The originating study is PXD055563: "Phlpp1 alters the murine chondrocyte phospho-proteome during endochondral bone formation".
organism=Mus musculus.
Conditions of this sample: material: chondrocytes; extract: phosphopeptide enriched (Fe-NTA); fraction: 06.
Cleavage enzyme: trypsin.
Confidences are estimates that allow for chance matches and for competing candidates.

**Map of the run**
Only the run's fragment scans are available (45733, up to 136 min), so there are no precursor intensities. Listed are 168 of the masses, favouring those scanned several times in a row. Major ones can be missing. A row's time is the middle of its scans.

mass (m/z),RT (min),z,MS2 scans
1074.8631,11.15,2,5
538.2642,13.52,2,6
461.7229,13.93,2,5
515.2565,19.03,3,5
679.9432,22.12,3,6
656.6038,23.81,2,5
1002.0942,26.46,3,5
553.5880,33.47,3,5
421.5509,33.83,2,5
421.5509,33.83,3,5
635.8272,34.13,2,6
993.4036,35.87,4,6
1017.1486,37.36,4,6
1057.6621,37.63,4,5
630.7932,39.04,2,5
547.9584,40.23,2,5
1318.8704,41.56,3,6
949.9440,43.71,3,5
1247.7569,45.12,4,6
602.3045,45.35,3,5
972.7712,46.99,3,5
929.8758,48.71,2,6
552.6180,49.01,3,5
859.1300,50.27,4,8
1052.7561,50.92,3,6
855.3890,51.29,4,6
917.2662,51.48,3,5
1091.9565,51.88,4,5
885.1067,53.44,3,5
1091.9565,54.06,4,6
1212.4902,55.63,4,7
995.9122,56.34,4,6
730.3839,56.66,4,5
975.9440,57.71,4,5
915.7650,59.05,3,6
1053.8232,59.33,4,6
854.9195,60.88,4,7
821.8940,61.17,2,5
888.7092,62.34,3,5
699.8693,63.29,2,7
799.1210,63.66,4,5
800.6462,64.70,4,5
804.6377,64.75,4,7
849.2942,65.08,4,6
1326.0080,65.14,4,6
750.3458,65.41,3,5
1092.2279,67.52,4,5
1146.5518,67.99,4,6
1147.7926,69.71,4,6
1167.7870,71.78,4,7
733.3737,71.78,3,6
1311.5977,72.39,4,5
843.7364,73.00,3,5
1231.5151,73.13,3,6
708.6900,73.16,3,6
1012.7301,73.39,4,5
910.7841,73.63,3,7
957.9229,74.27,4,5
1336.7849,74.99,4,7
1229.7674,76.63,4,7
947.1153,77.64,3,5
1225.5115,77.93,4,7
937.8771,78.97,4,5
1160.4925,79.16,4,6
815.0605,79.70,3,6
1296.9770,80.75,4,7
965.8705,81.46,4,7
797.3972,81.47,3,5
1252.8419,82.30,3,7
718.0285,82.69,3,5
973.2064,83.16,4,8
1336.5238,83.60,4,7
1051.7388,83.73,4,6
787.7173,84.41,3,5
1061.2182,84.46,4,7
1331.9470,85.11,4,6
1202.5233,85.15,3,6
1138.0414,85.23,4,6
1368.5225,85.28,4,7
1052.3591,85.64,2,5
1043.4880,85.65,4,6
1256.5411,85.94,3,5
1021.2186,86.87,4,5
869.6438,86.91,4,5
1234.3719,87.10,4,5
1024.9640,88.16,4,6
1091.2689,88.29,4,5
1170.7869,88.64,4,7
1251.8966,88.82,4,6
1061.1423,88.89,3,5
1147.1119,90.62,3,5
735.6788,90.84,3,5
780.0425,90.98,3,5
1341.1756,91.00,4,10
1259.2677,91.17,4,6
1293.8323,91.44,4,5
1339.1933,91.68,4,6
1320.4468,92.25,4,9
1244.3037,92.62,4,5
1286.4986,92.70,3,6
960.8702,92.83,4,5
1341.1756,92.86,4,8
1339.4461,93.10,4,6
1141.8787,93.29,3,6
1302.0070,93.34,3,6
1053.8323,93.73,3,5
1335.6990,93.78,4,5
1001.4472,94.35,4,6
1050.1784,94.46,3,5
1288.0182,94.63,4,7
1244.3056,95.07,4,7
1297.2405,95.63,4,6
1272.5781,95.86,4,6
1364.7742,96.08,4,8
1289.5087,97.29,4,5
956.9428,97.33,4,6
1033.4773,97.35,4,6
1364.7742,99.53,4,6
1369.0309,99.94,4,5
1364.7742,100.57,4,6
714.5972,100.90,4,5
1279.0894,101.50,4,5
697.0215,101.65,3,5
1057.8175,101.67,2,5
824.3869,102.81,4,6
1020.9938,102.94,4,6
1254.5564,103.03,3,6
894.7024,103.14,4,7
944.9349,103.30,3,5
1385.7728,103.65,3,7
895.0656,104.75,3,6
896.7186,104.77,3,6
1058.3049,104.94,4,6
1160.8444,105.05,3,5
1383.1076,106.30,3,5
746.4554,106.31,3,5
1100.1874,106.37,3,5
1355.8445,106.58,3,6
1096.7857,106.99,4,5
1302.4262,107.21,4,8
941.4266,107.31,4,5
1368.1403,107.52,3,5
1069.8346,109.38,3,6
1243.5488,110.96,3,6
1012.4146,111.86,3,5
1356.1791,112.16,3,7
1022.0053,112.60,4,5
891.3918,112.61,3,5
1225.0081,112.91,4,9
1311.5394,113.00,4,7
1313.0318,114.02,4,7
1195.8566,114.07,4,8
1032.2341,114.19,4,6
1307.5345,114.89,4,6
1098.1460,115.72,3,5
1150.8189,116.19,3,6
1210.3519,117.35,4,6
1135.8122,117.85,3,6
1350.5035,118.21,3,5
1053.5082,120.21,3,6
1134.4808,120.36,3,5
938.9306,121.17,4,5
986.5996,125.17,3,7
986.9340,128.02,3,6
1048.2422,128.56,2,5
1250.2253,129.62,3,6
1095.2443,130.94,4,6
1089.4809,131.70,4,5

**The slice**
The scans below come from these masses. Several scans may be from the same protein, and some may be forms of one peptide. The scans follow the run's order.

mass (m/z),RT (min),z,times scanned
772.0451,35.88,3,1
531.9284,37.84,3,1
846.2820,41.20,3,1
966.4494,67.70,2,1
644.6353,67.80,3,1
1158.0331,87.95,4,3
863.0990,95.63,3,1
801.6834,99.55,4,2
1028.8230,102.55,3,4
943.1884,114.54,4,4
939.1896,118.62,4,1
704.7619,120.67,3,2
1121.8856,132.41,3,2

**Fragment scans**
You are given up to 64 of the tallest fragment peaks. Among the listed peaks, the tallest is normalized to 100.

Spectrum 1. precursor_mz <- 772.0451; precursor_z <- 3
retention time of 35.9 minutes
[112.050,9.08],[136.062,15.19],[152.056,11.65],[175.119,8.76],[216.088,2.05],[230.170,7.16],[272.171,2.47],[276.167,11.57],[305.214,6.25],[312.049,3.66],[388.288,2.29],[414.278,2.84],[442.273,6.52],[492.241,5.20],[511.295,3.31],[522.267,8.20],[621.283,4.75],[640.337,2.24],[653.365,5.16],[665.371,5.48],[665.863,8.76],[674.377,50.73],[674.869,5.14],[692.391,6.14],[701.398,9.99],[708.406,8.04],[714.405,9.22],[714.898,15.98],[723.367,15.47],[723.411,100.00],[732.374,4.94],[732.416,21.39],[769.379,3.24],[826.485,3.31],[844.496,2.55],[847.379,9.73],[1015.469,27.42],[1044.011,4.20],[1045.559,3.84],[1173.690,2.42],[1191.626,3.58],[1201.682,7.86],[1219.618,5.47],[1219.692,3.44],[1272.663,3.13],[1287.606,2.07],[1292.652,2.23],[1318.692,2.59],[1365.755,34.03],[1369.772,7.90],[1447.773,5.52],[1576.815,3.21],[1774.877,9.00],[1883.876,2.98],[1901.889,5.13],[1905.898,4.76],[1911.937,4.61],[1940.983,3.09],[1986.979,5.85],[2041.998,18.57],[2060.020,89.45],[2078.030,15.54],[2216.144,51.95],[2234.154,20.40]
What each peak is: 175.119 y1, 276.167 y2, 305.214 tag ion, 414.278 a1, 442.273 b1, 492.241 y4, 511.295 b2-H3PO4, 621.283 y5, 640.337 b3-H3PO4, 769.379 b4-H3PO4, 847.379 y7, 1015.469 y9, 1201.682 b5-H3PO4, 1369.772 b7-H3PO4, 1447.773 y10, 1576.815 y11, 1774.877 y13-H3PO4, 1940.983 b12-H3PO4
Proposed peptides: {"(+304.21)-HS(+79.97)EEK(+304.21)PAPEESETR": "99%"}

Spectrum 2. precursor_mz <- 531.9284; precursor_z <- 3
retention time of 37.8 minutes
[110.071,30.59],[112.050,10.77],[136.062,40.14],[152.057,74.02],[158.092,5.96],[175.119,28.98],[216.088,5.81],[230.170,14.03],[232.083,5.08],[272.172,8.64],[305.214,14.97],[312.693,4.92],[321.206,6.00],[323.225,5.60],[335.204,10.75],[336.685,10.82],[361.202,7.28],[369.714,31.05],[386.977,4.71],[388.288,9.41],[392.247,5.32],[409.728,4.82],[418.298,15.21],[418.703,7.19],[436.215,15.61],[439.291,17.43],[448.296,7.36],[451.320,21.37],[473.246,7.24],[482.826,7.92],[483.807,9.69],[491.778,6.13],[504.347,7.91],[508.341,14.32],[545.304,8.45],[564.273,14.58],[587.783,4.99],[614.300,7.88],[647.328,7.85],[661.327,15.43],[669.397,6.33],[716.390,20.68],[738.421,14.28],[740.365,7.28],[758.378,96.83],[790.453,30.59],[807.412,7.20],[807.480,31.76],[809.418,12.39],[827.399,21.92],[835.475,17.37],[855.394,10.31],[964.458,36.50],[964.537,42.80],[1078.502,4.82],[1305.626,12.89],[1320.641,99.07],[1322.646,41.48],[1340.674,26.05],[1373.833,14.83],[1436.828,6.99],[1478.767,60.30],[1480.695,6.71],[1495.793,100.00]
What each peak is: 110.071 imm(H), 158.092 y1-NH3, 175.119 y1, 305.214 tag ion, 335.204 b3 2+, 369.714 b4-H3PO4 2+, 418.298 b1, 418.703 b4 2+, 436.215 y4, 504.347 a2, 564.273 y5, 614.300 b8-H2O 2+, 661.327 y6, 669.397 b3, 738.421 b4-H3PO4, 740.365 y7-H2O, 758.378 y7, 827.399 y8-H3PO4, 835.475 b5-H3PO4, 964.458 y9-H3PO4, 1078.502 y10-H3PO4
Proposed peptides: {"(+304.21)-LNHS(+79.97)PPQSSSR": "99%"}

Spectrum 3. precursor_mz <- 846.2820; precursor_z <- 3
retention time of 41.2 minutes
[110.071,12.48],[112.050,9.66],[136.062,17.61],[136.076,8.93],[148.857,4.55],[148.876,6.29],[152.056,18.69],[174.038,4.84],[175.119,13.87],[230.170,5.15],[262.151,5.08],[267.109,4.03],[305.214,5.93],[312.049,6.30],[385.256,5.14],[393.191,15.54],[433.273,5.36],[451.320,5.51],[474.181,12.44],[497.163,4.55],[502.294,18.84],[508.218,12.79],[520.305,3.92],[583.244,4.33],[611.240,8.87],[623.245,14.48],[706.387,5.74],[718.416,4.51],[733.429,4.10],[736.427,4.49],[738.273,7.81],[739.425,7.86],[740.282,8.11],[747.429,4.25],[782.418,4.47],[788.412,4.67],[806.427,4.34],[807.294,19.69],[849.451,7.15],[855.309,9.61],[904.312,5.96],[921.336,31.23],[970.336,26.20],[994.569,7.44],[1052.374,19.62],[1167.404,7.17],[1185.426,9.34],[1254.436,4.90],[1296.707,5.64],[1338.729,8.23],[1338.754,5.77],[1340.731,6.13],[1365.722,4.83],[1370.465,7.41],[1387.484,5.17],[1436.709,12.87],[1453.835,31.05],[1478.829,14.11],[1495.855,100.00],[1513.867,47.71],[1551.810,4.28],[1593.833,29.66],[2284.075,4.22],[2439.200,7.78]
What each peak is: 110.071 imm(H), 136.076 imm(Y), 175.119 y1, 262.151 y2, 393.191 y3, 474.181 b3, 497.163 internal HEDD, 508.218 y4, 583.244 a4, 611.240 b4, 623.245 y5, 738.273 y6, 740.282 b5, 807.294 y7-H3PO4, 855.309 b6, 921.336 y8-H3PO4, 970.336 b7, 1052.374 y9-H3PO4, 1185.426 b9, 1254.436 b10-H2O, 1370.465 b11-NH3, 1387.484 b11
Proposed peptides: {"(+42.01)-MYHHEDDTNSDMNS(+79.97)DDDMSR": "99%"}

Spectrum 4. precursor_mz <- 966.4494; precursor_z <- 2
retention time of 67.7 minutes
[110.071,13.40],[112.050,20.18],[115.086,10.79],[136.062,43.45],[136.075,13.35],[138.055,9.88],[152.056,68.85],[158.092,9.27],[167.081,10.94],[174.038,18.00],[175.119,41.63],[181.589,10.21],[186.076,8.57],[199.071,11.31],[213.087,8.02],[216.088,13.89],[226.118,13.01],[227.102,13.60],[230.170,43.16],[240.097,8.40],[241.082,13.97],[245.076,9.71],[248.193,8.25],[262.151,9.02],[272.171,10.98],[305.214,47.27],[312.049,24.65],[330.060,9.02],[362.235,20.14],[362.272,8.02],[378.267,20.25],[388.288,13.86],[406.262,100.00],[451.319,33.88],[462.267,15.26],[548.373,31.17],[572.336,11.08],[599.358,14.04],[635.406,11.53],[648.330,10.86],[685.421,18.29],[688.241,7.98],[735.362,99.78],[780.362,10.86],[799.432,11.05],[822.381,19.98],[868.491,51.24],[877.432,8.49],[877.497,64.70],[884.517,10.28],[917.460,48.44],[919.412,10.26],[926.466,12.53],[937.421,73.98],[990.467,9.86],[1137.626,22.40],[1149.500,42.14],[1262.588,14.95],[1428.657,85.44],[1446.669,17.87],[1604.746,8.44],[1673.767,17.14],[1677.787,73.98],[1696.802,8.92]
What each peak is: 158.092 y1-NH3, 175.119 y1, 262.151 y2, 305.214 tag ion, 378.267 a1, 406.262 b1, 462.267 y4, 572.336 b3-H3PO4, 648.330 y6, 685.421 b4-H3PO4, 735.362 y7, 917.460 prec-H3PO4 2+, 919.412 y9-H2O, 937.421 y9, 1149.500 y11, 1262.588 y12, 1428.657 y14-H3PO4
Proposed peptides: {"(+304.21)-TPS(+79.97)LPDSDSGELSSR": "98%"}

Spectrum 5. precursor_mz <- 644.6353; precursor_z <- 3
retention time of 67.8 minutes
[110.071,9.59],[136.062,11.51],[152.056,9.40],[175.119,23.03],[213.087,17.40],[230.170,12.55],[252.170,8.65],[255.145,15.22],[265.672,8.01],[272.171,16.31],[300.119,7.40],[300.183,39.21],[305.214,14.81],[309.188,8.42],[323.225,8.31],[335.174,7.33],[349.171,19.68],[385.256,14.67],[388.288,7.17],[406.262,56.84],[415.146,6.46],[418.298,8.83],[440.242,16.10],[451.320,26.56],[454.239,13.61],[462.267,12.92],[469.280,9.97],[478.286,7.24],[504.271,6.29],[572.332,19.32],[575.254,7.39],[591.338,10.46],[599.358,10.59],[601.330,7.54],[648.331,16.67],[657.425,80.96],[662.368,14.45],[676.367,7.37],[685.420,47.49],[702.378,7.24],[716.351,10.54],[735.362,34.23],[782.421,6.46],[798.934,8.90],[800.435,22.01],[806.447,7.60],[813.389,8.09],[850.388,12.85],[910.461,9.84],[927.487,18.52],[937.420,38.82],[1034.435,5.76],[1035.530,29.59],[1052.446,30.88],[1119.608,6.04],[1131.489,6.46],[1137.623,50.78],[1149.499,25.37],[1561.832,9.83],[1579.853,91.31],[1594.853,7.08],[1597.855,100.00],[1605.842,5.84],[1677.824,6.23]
The same neutral mass as scan 4, at another charge and at about the same time. Recurring here: that scan's b1, y1, y4, y6, y7, y9 and y11.
What each peak is: 175.119 y1, 300.119 internal PDS, 305.214 tag ion, 406.262 b1, 415.146 internal PDSD, 462.267 y4, 572.332 b3-H3PO4, 575.254 y11 2+, 648.331 y6, 685.420 b4-H3PO4, 735.362 y7, 850.388 y8, 937.420 y9, 1034.435 y10-H2O, 1052.446 y10, 1131.489 y11-H2O, 1149.499 y11
Proposed peptides: {"(+304.21)-TPS(+79.97)LPDSDSGELSSR": "99%"}

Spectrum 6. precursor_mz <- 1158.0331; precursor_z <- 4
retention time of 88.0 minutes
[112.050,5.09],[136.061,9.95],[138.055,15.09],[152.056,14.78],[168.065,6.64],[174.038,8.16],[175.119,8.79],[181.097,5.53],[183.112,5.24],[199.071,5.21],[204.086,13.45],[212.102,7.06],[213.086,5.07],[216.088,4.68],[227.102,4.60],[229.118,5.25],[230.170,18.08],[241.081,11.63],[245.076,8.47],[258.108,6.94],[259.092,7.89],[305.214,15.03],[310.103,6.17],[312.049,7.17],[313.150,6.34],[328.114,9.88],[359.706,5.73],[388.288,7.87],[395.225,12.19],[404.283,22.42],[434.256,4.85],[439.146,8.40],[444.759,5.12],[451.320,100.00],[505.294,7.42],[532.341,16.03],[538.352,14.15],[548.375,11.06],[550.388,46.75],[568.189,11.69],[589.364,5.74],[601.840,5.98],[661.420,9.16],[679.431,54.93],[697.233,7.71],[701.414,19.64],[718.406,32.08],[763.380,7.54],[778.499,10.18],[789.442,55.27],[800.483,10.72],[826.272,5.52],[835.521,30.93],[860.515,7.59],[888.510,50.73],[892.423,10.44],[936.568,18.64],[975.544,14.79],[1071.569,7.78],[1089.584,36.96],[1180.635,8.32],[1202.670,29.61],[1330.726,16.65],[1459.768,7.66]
What each peak is: 229.118 internal EV, 241.081 internal EE-H2O, 245.076 internal DE, 258.108 internal QE, 259.092 internal EE, 305.214 tag ion, 404.283 b1, 451.320 y1, 532.341 b2, 550.388 y2, 589.364 b3, 661.420 y3-H2O, 679.431 y3, 718.406 b4, 778.499 y4, 789.442 b5, 835.521 y5, 860.515 a6, 888.510 b6, 936.568 y6, 975.544 b7, 1071.569 b8-H2O, 1089.584 b8, 1180.635 y8, 1202.670 b9, 1330.726 b10, 1459.768 b11
Proposed peptides: {"(+304.21)-VQGEAVSNIQENTQT(+79.97)PTVQEES(+79.97)EEEEVDETGVEVK(+304.21)": "35%", "(+304.21)-VQGEAVSNIQENT(+79.97)QT(+79.97)PTVQEESEEEEVDETGVEVK(+304.21)": "25%", "(+304.21)-VQGEAVSNIQENTQT(+79.97)PT(+79.97)VQEESEEEEVDETGVEVK(+304.21)": "20%", "(+304.21)-VQGEAVSNIQENT(+79.97)QTPTVQEES(+79.97)EEEEVDETGVEVK(+304.21)": "10%", "other": "10%"}
The doubt is over which residue is modified.

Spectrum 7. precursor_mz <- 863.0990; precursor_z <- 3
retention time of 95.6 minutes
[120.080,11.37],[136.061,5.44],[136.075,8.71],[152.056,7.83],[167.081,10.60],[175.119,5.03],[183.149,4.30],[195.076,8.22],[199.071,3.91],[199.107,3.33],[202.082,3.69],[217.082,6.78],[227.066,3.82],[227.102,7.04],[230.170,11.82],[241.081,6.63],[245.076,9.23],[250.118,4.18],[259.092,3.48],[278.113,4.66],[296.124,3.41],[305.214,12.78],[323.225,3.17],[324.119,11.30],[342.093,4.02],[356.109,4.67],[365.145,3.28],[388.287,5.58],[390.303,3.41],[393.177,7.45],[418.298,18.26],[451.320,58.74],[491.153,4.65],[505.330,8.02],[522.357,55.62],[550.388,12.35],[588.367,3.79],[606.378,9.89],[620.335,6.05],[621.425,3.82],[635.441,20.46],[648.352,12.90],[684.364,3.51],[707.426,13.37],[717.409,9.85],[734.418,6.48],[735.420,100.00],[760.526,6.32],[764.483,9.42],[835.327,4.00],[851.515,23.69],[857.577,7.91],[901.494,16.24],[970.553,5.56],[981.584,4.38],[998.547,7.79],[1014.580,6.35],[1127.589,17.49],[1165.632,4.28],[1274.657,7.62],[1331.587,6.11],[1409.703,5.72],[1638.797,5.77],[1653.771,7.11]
What each peak is: 120.080 imm(F), 136.075 imm(Y), 199.071 internal SE-H2O, 199.107 internal EP-CO, 202.082 internal SN, 217.082 internal SE, 227.102 internal EP, 250.118 internal NY-CO, 278.113 internal NY, 305.214 tag ion, 365.145 internal SNY, 390.303 a1, 418.298 b1, 451.320 y1, 491.153 internal EPS(+79.97)P, 505.330 b2, 522.357 y2, 588.367 b3-H2O, 606.378 b3, 635.441 y3, 707.426 a4, 717.409 b4-H2O, 735.420 b4, 764.483 y4, 851.515 y5, 901.494 b6-H3PO4, 998.547 b7-H3PO4, 1014.580 y6, 1127.589 b8-H3PO4, 1274.657 b9-H3PO4, 1638.797 b12-H3PO4
Proposed peptides: {"(+304.21)-LSTEPS(+79.97)PEFSNYSEIAK(+304.21)": "99%"}

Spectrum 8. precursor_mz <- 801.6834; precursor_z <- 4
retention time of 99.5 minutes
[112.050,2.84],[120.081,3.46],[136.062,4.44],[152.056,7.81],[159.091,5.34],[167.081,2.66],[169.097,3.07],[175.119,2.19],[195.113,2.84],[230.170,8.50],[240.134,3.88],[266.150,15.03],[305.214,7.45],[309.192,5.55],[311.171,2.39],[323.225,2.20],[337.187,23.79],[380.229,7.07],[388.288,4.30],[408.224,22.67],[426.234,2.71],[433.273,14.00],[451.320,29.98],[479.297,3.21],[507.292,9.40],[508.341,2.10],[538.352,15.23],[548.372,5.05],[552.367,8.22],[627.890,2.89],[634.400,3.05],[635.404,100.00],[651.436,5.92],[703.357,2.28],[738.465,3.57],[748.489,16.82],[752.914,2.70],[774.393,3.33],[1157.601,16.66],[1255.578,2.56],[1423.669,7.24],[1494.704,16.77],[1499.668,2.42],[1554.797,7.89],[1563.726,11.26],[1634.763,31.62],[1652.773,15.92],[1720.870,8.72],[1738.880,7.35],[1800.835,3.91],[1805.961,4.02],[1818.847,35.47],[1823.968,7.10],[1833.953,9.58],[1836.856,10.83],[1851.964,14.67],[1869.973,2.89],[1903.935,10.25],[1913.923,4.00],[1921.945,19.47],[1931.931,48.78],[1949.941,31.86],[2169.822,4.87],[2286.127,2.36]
What each peak is: 159.091 imm(W), 169.097 internal PA, 195.113 internal PP, 240.134 internal PAA, 266.150 internal PPA, 305.214 tag ion, 311.171 internal PAAA, 337.187 internal PPAA, 408.224 internal PPAAA, 433.273 b1, 451.320 y1, 507.292 internal PPAAAV, 538.352 y2, 627.890 y10 2+, 635.404 y3, 748.489 y4, 1157.601 b7-H3PO4, 1255.578 b7, 1423.669 b9, 1494.704 b10, 1554.797 b12-H3PO4, 1563.726 b11-H2O, 1634.763 b12-H2O, 1652.773 b12, 1738.880 b14-H3PO4, 1818.847 b14-H2O, 1836.856 b14, 1851.964 b15-H3PO4, 1921.945 a15, 1931.931 b15-H2O, 1949.941 b15, 2286.127 b19
Proposed peptides: {"(+304.21)-QPSWERS(+79.97)PAASAPSLPPAAAVLPSK(+304.21)": "70%", "(+304.21)-QPS(+79.97)WERSPAASAPSLPPAAAVLPSK(+304.21)": "25%"}
The doubt is over which residue is modified.

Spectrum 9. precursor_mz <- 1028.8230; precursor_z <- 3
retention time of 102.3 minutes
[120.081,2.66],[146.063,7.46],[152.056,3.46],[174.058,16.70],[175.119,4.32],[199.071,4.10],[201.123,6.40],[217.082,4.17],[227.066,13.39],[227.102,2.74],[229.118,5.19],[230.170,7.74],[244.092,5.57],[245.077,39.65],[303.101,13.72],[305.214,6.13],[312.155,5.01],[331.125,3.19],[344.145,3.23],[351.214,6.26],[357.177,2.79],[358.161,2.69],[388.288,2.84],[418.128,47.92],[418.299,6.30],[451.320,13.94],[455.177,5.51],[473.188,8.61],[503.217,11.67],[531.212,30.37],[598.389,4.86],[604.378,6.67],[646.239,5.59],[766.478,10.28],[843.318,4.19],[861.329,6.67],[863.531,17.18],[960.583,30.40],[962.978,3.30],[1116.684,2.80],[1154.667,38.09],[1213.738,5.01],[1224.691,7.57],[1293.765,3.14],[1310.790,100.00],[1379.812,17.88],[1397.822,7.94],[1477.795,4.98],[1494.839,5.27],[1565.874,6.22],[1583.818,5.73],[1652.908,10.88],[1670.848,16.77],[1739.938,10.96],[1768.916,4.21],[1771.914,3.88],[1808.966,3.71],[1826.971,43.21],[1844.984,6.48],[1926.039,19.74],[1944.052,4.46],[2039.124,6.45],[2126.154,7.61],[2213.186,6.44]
What each peak is: 120.081 imm(F), 146.063 a1, 174.058 b1, 201.123 internal SL, 217.082 internal ED-CO, 227.066 internal ED-H2O, 229.118 internal DI, 244.092 internal DQ, 245.077 internal ED, 303.101 b2, 305.214 tag ion, 331.125 internal DQS, 344.145 internal DID, 351.214 internal PPR, 357.177 internal IDQ, 358.161 internal EDI, 418.128 b3, 451.320 y1, 473.188 internal EDID, 503.217 a4, 531.212 b4, 598.389 y2, 646.239 b5, 766.478 y4, 843.318 b7-H2O, 861.329 b7, 863.531 y5, 960.583 y6, 962.978 y15 2+, 1116.684 y7, 1213.738 y8, 1293.765 y9-NH3, 1310.790 y9, 1379.812 y10-H3PO4, 1477.795 y10, 1494.839 y11-H3PO4, 1565.874 y12-H3PO4, 1652.908 y13-H3PO4, 1739.938 y14-H3PO4, 1826.971 y15-H3PO4, 1926.039 y16-H3PO4, 2039.124 y17-H3PO4, 2126.154 y18-H3PO4, 2213.186 y19-H3PO4
Proposed peptides: {"(+42.01)-MEDIDQSSLVSSSADS(+79.97)PPRPPPAFK(+304.21)": "95%"}

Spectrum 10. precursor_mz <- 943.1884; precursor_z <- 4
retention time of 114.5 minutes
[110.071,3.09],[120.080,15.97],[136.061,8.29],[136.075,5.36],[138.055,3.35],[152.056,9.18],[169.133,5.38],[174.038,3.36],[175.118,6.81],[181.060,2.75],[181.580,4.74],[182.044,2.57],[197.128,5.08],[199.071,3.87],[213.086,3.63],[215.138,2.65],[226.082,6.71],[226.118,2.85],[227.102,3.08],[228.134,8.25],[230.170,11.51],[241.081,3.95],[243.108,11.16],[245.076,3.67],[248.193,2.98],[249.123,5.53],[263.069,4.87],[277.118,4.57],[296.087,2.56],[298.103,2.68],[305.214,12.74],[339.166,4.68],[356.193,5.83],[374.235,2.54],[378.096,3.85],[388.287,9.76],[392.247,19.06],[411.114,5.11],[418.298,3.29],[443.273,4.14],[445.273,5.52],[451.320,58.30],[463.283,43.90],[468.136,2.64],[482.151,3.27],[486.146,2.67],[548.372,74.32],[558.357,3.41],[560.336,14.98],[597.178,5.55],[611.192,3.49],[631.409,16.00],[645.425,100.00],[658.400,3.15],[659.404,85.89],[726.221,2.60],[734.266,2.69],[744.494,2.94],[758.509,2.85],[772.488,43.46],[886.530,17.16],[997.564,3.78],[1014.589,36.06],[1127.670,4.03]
What each peak is: 120.080 imm(F), 169.133 internal PV-CO, 197.128 internal PV, 228.134 internal LN, 243.108 internal NQ, 245.076 internal DE, 249.123 internal FE-CO, 263.069 internal DM(+15.99), 277.118 internal FE, 305.214 tag ion, 356.193 internal LNQ, 378.096 internal DM(+15.99)D, 392.247 b1, 445.273 b2-H2O, 451.320 y1, 463.283 b2, 548.372 y2, 560.336 b3, 631.409 a4, 645.425 y3, 659.404 b4, 744.494 a5, 758.509 y4, 772.488 b5, 886.530 b6, 997.564 b7-NH3, 1014.589 b7, 1127.670 b8
Proposed peptides: {"(+304.21)-SAPVLNQIFEEGES(+79.97)DDEFDM(+15.99)DENLPPK(+304.21)": "90%"}

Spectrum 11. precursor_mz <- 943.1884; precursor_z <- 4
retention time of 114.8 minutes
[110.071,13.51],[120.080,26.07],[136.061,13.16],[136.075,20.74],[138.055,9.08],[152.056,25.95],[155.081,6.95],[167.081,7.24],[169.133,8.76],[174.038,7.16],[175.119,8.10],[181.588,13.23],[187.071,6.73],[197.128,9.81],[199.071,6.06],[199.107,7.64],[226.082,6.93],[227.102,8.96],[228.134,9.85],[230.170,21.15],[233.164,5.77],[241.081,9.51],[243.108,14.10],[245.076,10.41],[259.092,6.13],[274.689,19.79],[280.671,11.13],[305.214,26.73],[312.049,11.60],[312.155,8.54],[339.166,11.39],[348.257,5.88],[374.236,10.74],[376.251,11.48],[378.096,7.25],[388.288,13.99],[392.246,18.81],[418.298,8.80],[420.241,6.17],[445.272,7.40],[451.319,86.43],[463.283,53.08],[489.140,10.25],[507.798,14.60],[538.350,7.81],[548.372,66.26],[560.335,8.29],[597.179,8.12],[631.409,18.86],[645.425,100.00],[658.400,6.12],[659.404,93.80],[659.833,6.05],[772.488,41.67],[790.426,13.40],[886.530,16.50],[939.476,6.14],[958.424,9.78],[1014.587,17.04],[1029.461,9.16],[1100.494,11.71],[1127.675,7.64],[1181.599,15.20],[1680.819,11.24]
Same precursor as scan 10 and at about the same time. The peaks in common include that scan's b4, b5, b6, b7, b8, y1, y2 and y3.
What each peak is: 120.080 imm(F), 169.133 internal PV-CO, 187.071 internal EG, 197.128 internal PV, 228.134 internal LN, 241.081 internal EE-H2O, 243.108 internal NQ, 245.076 internal DE, 259.092 internal EE, 274.689 y2 2+, 305.214 tag ion, 378.096 internal DM(+15.99)D, 392.246 b1, 445.272 b2-H2O, 451.319 y1, 463.283 b2, 548.372 y2, 560.335 b3, 631.409 a4, 645.425 y3, 659.404 b4, 772.488 b5, 886.530 b6, 1014.587 b7, 1127.675 b8
Proposed peptides: {"(+304.21)-SAPVLNQIFEEGES(+79.97)DDEFDM(+15.99)DENLPPK(+304.21)": "90%"}

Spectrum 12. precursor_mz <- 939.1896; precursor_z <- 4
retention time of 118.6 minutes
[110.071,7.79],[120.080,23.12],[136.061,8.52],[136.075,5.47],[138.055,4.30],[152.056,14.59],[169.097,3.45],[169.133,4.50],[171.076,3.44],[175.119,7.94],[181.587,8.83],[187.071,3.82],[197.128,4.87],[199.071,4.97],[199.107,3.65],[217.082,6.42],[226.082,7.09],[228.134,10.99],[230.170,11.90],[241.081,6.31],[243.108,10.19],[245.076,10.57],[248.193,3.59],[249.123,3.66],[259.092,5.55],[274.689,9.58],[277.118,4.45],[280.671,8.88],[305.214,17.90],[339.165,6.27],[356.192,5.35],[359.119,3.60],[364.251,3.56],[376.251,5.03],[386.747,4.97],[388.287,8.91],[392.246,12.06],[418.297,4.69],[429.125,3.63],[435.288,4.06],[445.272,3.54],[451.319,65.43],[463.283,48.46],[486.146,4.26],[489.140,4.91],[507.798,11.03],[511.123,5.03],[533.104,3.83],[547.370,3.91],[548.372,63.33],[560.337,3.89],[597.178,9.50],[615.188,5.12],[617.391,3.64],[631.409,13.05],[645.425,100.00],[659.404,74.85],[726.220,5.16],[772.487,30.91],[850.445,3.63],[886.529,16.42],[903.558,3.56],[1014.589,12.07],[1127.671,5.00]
Compared with scan 10, the neutral mass is about 16.00 Da lighter. The peaks in common include that scan's b4, b5, b6, b7, b8, y1, y2 and y3.
What each peak is: 120.080 imm(F), 169.097 internal AP, 169.133 internal PV-CO, 187.071 internal EG, 197.128 internal PV, 217.082 internal DE-CO, 228.134 internal LN, 241.081 internal EE-H2O, 243.108 internal NQ, 245.076 internal DE, 249.123 internal FE-CO, 259.092 internal EE, 274.689 y2 2+, 277.118 internal FE, 305.214 tag ion, 356.192 internal LNQ, 359.119 internal DEN, 364.251 a1, 392.246 b1, 435.288 a2, 445.272 b2-H2O, 451.319 y1, 463.283 b2, 548.372 y2, 560.337 b3, 631.409 a4, 645.425 y3, 659.404 b4, 772.487 b5, 886.529 b6, 1014.589 b7, 1127.671 b8
Proposed peptides: {"(+304.21)-SAPVLNQIFEEGES(+79.97)DDEFDMDENLPPK(+304.21)": "90%"}

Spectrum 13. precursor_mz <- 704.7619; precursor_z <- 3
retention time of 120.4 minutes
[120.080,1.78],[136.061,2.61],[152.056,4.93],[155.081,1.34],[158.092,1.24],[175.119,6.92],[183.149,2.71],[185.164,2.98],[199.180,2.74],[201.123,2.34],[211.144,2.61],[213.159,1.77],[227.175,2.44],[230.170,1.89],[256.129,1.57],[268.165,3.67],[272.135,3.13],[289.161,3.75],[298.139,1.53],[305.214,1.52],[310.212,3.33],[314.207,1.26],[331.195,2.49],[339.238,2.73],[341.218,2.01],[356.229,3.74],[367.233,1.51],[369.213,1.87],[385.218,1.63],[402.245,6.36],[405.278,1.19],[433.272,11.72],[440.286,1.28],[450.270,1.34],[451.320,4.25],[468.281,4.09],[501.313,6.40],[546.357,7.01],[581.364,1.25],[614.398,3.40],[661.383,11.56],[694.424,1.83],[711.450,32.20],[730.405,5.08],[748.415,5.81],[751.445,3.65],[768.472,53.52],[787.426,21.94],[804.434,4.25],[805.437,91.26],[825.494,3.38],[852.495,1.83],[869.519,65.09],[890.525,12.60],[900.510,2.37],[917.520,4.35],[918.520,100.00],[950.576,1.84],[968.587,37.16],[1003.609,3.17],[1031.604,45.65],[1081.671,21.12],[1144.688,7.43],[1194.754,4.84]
What each peak is: 155.081 internal GP, 158.092 y1-NH3, 175.119 y1, 183.149 internal PL-CO, 185.164 internal LV-CO, 199.180 internal LL-CO, 201.123 internal VT, 211.144 internal PL, 213.159 internal LV, 227.175 internal LL, 256.129 internal TGP, 268.165 internal GPL, 272.135 y2-NH3, 289.161 y2, 305.214 tag ion, 310.212 internal PLV, 314.207 internal LVT, 356.229 y6 2+, 367.233 internal GPLV, 369.213 internal TGPL, 385.218 y3-NH3, 402.245 y3, 405.278 a1, 433.272 b1, 440.286 internal LVIN, 501.313 y4, 546.357 b2, 614.398 y5, 661.383 b3, 694.424 y6-NH3, 711.450 y6, 730.405 b4-H2O, 748.415 b4, 751.445 y7-NH3, 768.472 y7, 787.426 b5-H2O, 805.437 b5, 852.495 y8-NH3, 869.519 y8, 890.525 a6, 900.510 b6-H2O, 918.520 b6, 950.576 y9-H2O, 968.587 y9, 1003.609 a7, 1031.604 b7, 1081.671 y10, 1144.688 b8, 1194.754 y11
Proposed peptides: {"(+304.21)-QLDSGLLLVTGPLVINR": "99%"}

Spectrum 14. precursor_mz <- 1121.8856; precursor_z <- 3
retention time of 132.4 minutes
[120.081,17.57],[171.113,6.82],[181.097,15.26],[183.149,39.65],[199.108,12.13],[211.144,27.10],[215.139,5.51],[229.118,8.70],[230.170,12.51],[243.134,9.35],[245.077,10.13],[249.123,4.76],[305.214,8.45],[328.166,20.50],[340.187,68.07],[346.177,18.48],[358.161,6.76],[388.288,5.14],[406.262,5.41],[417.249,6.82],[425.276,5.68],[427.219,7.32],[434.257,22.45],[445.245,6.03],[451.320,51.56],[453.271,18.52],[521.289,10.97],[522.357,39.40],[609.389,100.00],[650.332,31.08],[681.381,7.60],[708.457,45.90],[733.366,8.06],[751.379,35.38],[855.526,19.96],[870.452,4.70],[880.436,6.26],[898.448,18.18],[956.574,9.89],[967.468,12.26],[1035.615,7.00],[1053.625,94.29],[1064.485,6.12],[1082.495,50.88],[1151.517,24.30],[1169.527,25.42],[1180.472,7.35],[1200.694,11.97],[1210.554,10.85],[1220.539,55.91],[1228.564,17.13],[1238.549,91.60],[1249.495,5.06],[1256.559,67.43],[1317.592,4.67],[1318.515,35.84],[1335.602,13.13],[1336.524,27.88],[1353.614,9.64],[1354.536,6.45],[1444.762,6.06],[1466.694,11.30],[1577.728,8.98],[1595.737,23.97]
What each peak is: 120.081 imm(F), 171.113 internal PT-CO, 181.097 internal PT-H2O, 183.149 internal PI-CO, 199.108 internal PT, 211.144 internal PI, 215.139 internal IE-CO, 229.118 internal ID, 243.134 internal IE, 245.077 internal DE, 249.123 internal TF, 305.214 tag ion, 328.166 internal FPT-H2O, 340.187 internal PIE, 346.177 internal FPT, 358.161 internal IDE, 406.262 a1, 427.219 internal SPIE, 434.257 b1, 445.245 internal PTFV, 451.320 y1, 453.271 internal PIEI, 521.289 b2, 522.357 y2, 609.389 y3, 650.332 b3, 681.381 internal PIEIID, 708.457 y4, 733.366 b4-H2O, 751.379 b4, 855.526 y5, 870.452 a5, 880.436 b5-H2O, 898.448 b5, 956.574 y6, 967.468 b6-H3PO4, 1035.615 y7-H2O, 1053.625 y7, 1082.495 b7-H3PO4, 1169.527 b8-H3PO4, 1180.472 b7, 1200.694 y8, 1249.495 b8-H2O, 1256.559 b9-H3PO4, 1336.524 b9-H2O, 1353.614 b10-H3PO4, 1354.536 b9, 1444.762 y10, 1466.694 b11-H3PO4, 1595.737 b12-H3PO4
Proposed peptides: {"(+304.21)-ESETFS(+79.97)DSSPIEIIDEFPTFVSAK(+304.21)": "95%"}

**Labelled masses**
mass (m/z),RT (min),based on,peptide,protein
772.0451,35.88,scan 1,(+304.21)-HS(+79.97)EEK(+304.21)PAPEESETR,Susd5
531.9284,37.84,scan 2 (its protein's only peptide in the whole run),(+304.21)-LNHS(+79.97)PPQSSSR,Rbm26 (rests on one peptide)
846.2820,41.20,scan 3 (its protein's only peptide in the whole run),(+42.01)-MYHHEDDTNSDMNS(+79.97)DDDMSR,Peg3 (rests on one peptide)
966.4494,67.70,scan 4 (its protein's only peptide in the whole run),(+304.21)-TPS(+79.97)LPDSDSGELSSR,Epc1 (rests on one peptide)
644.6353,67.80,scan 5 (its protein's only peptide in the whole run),(+304.21)-TPS(+79.97)LPDSDSGELSSR,Epc1 (rests on one peptide)
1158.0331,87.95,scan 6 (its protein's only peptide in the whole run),(+304.21)-VQGEAVSNIQENTQT(+79.97)PTVQEES(+79.97)EEEEVDETGVEVK(+304.21) (site uncertain),Naca (rests on one peptide)
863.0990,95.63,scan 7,(+304.21)-LSTEPS(+79.97)PEFSNYSEIAK(+304.21),Rtn4
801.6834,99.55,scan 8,(+304.21)-QPSWERS(+79.97)PAASAPSLPPAAAVLPSK(+304.21) (site uncertain),Rtn4
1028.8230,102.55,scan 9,(+42.01)-MEDIDQSSLVSSSADS(+79.97)PPRPPPAFK(+304.21),Rtn4
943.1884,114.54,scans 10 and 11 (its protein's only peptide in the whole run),(+304.21)-SAPVLNQIFEEGES(+79.97)DDEFDM(+15.99)DENLPPK(+304.21),Snrk (rests on one peptide)
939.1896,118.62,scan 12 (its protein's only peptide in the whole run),(+304.21)-SAPVLNQIFEEGES(+79.97)DDEFDMDENLPPK(+304.21),Snrk (rests on one peptide)
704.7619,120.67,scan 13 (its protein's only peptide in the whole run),(+304.21)-QLDSGLLLVTGPLVINR,Rpl6 (rests on one peptide)
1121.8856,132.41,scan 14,(+304.21)-ESETFS(+79.97)DSSPIEIIDEFPTFVSAK(+304.21),Rtn4

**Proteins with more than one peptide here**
- Scans 7, 8, 9 and 14: 4 peptides of Reticulon-4 (Rtn4, Q99P72). These scans cover residues 1-25, 103-127, 685-701 and 831-854 of its 1162 residues.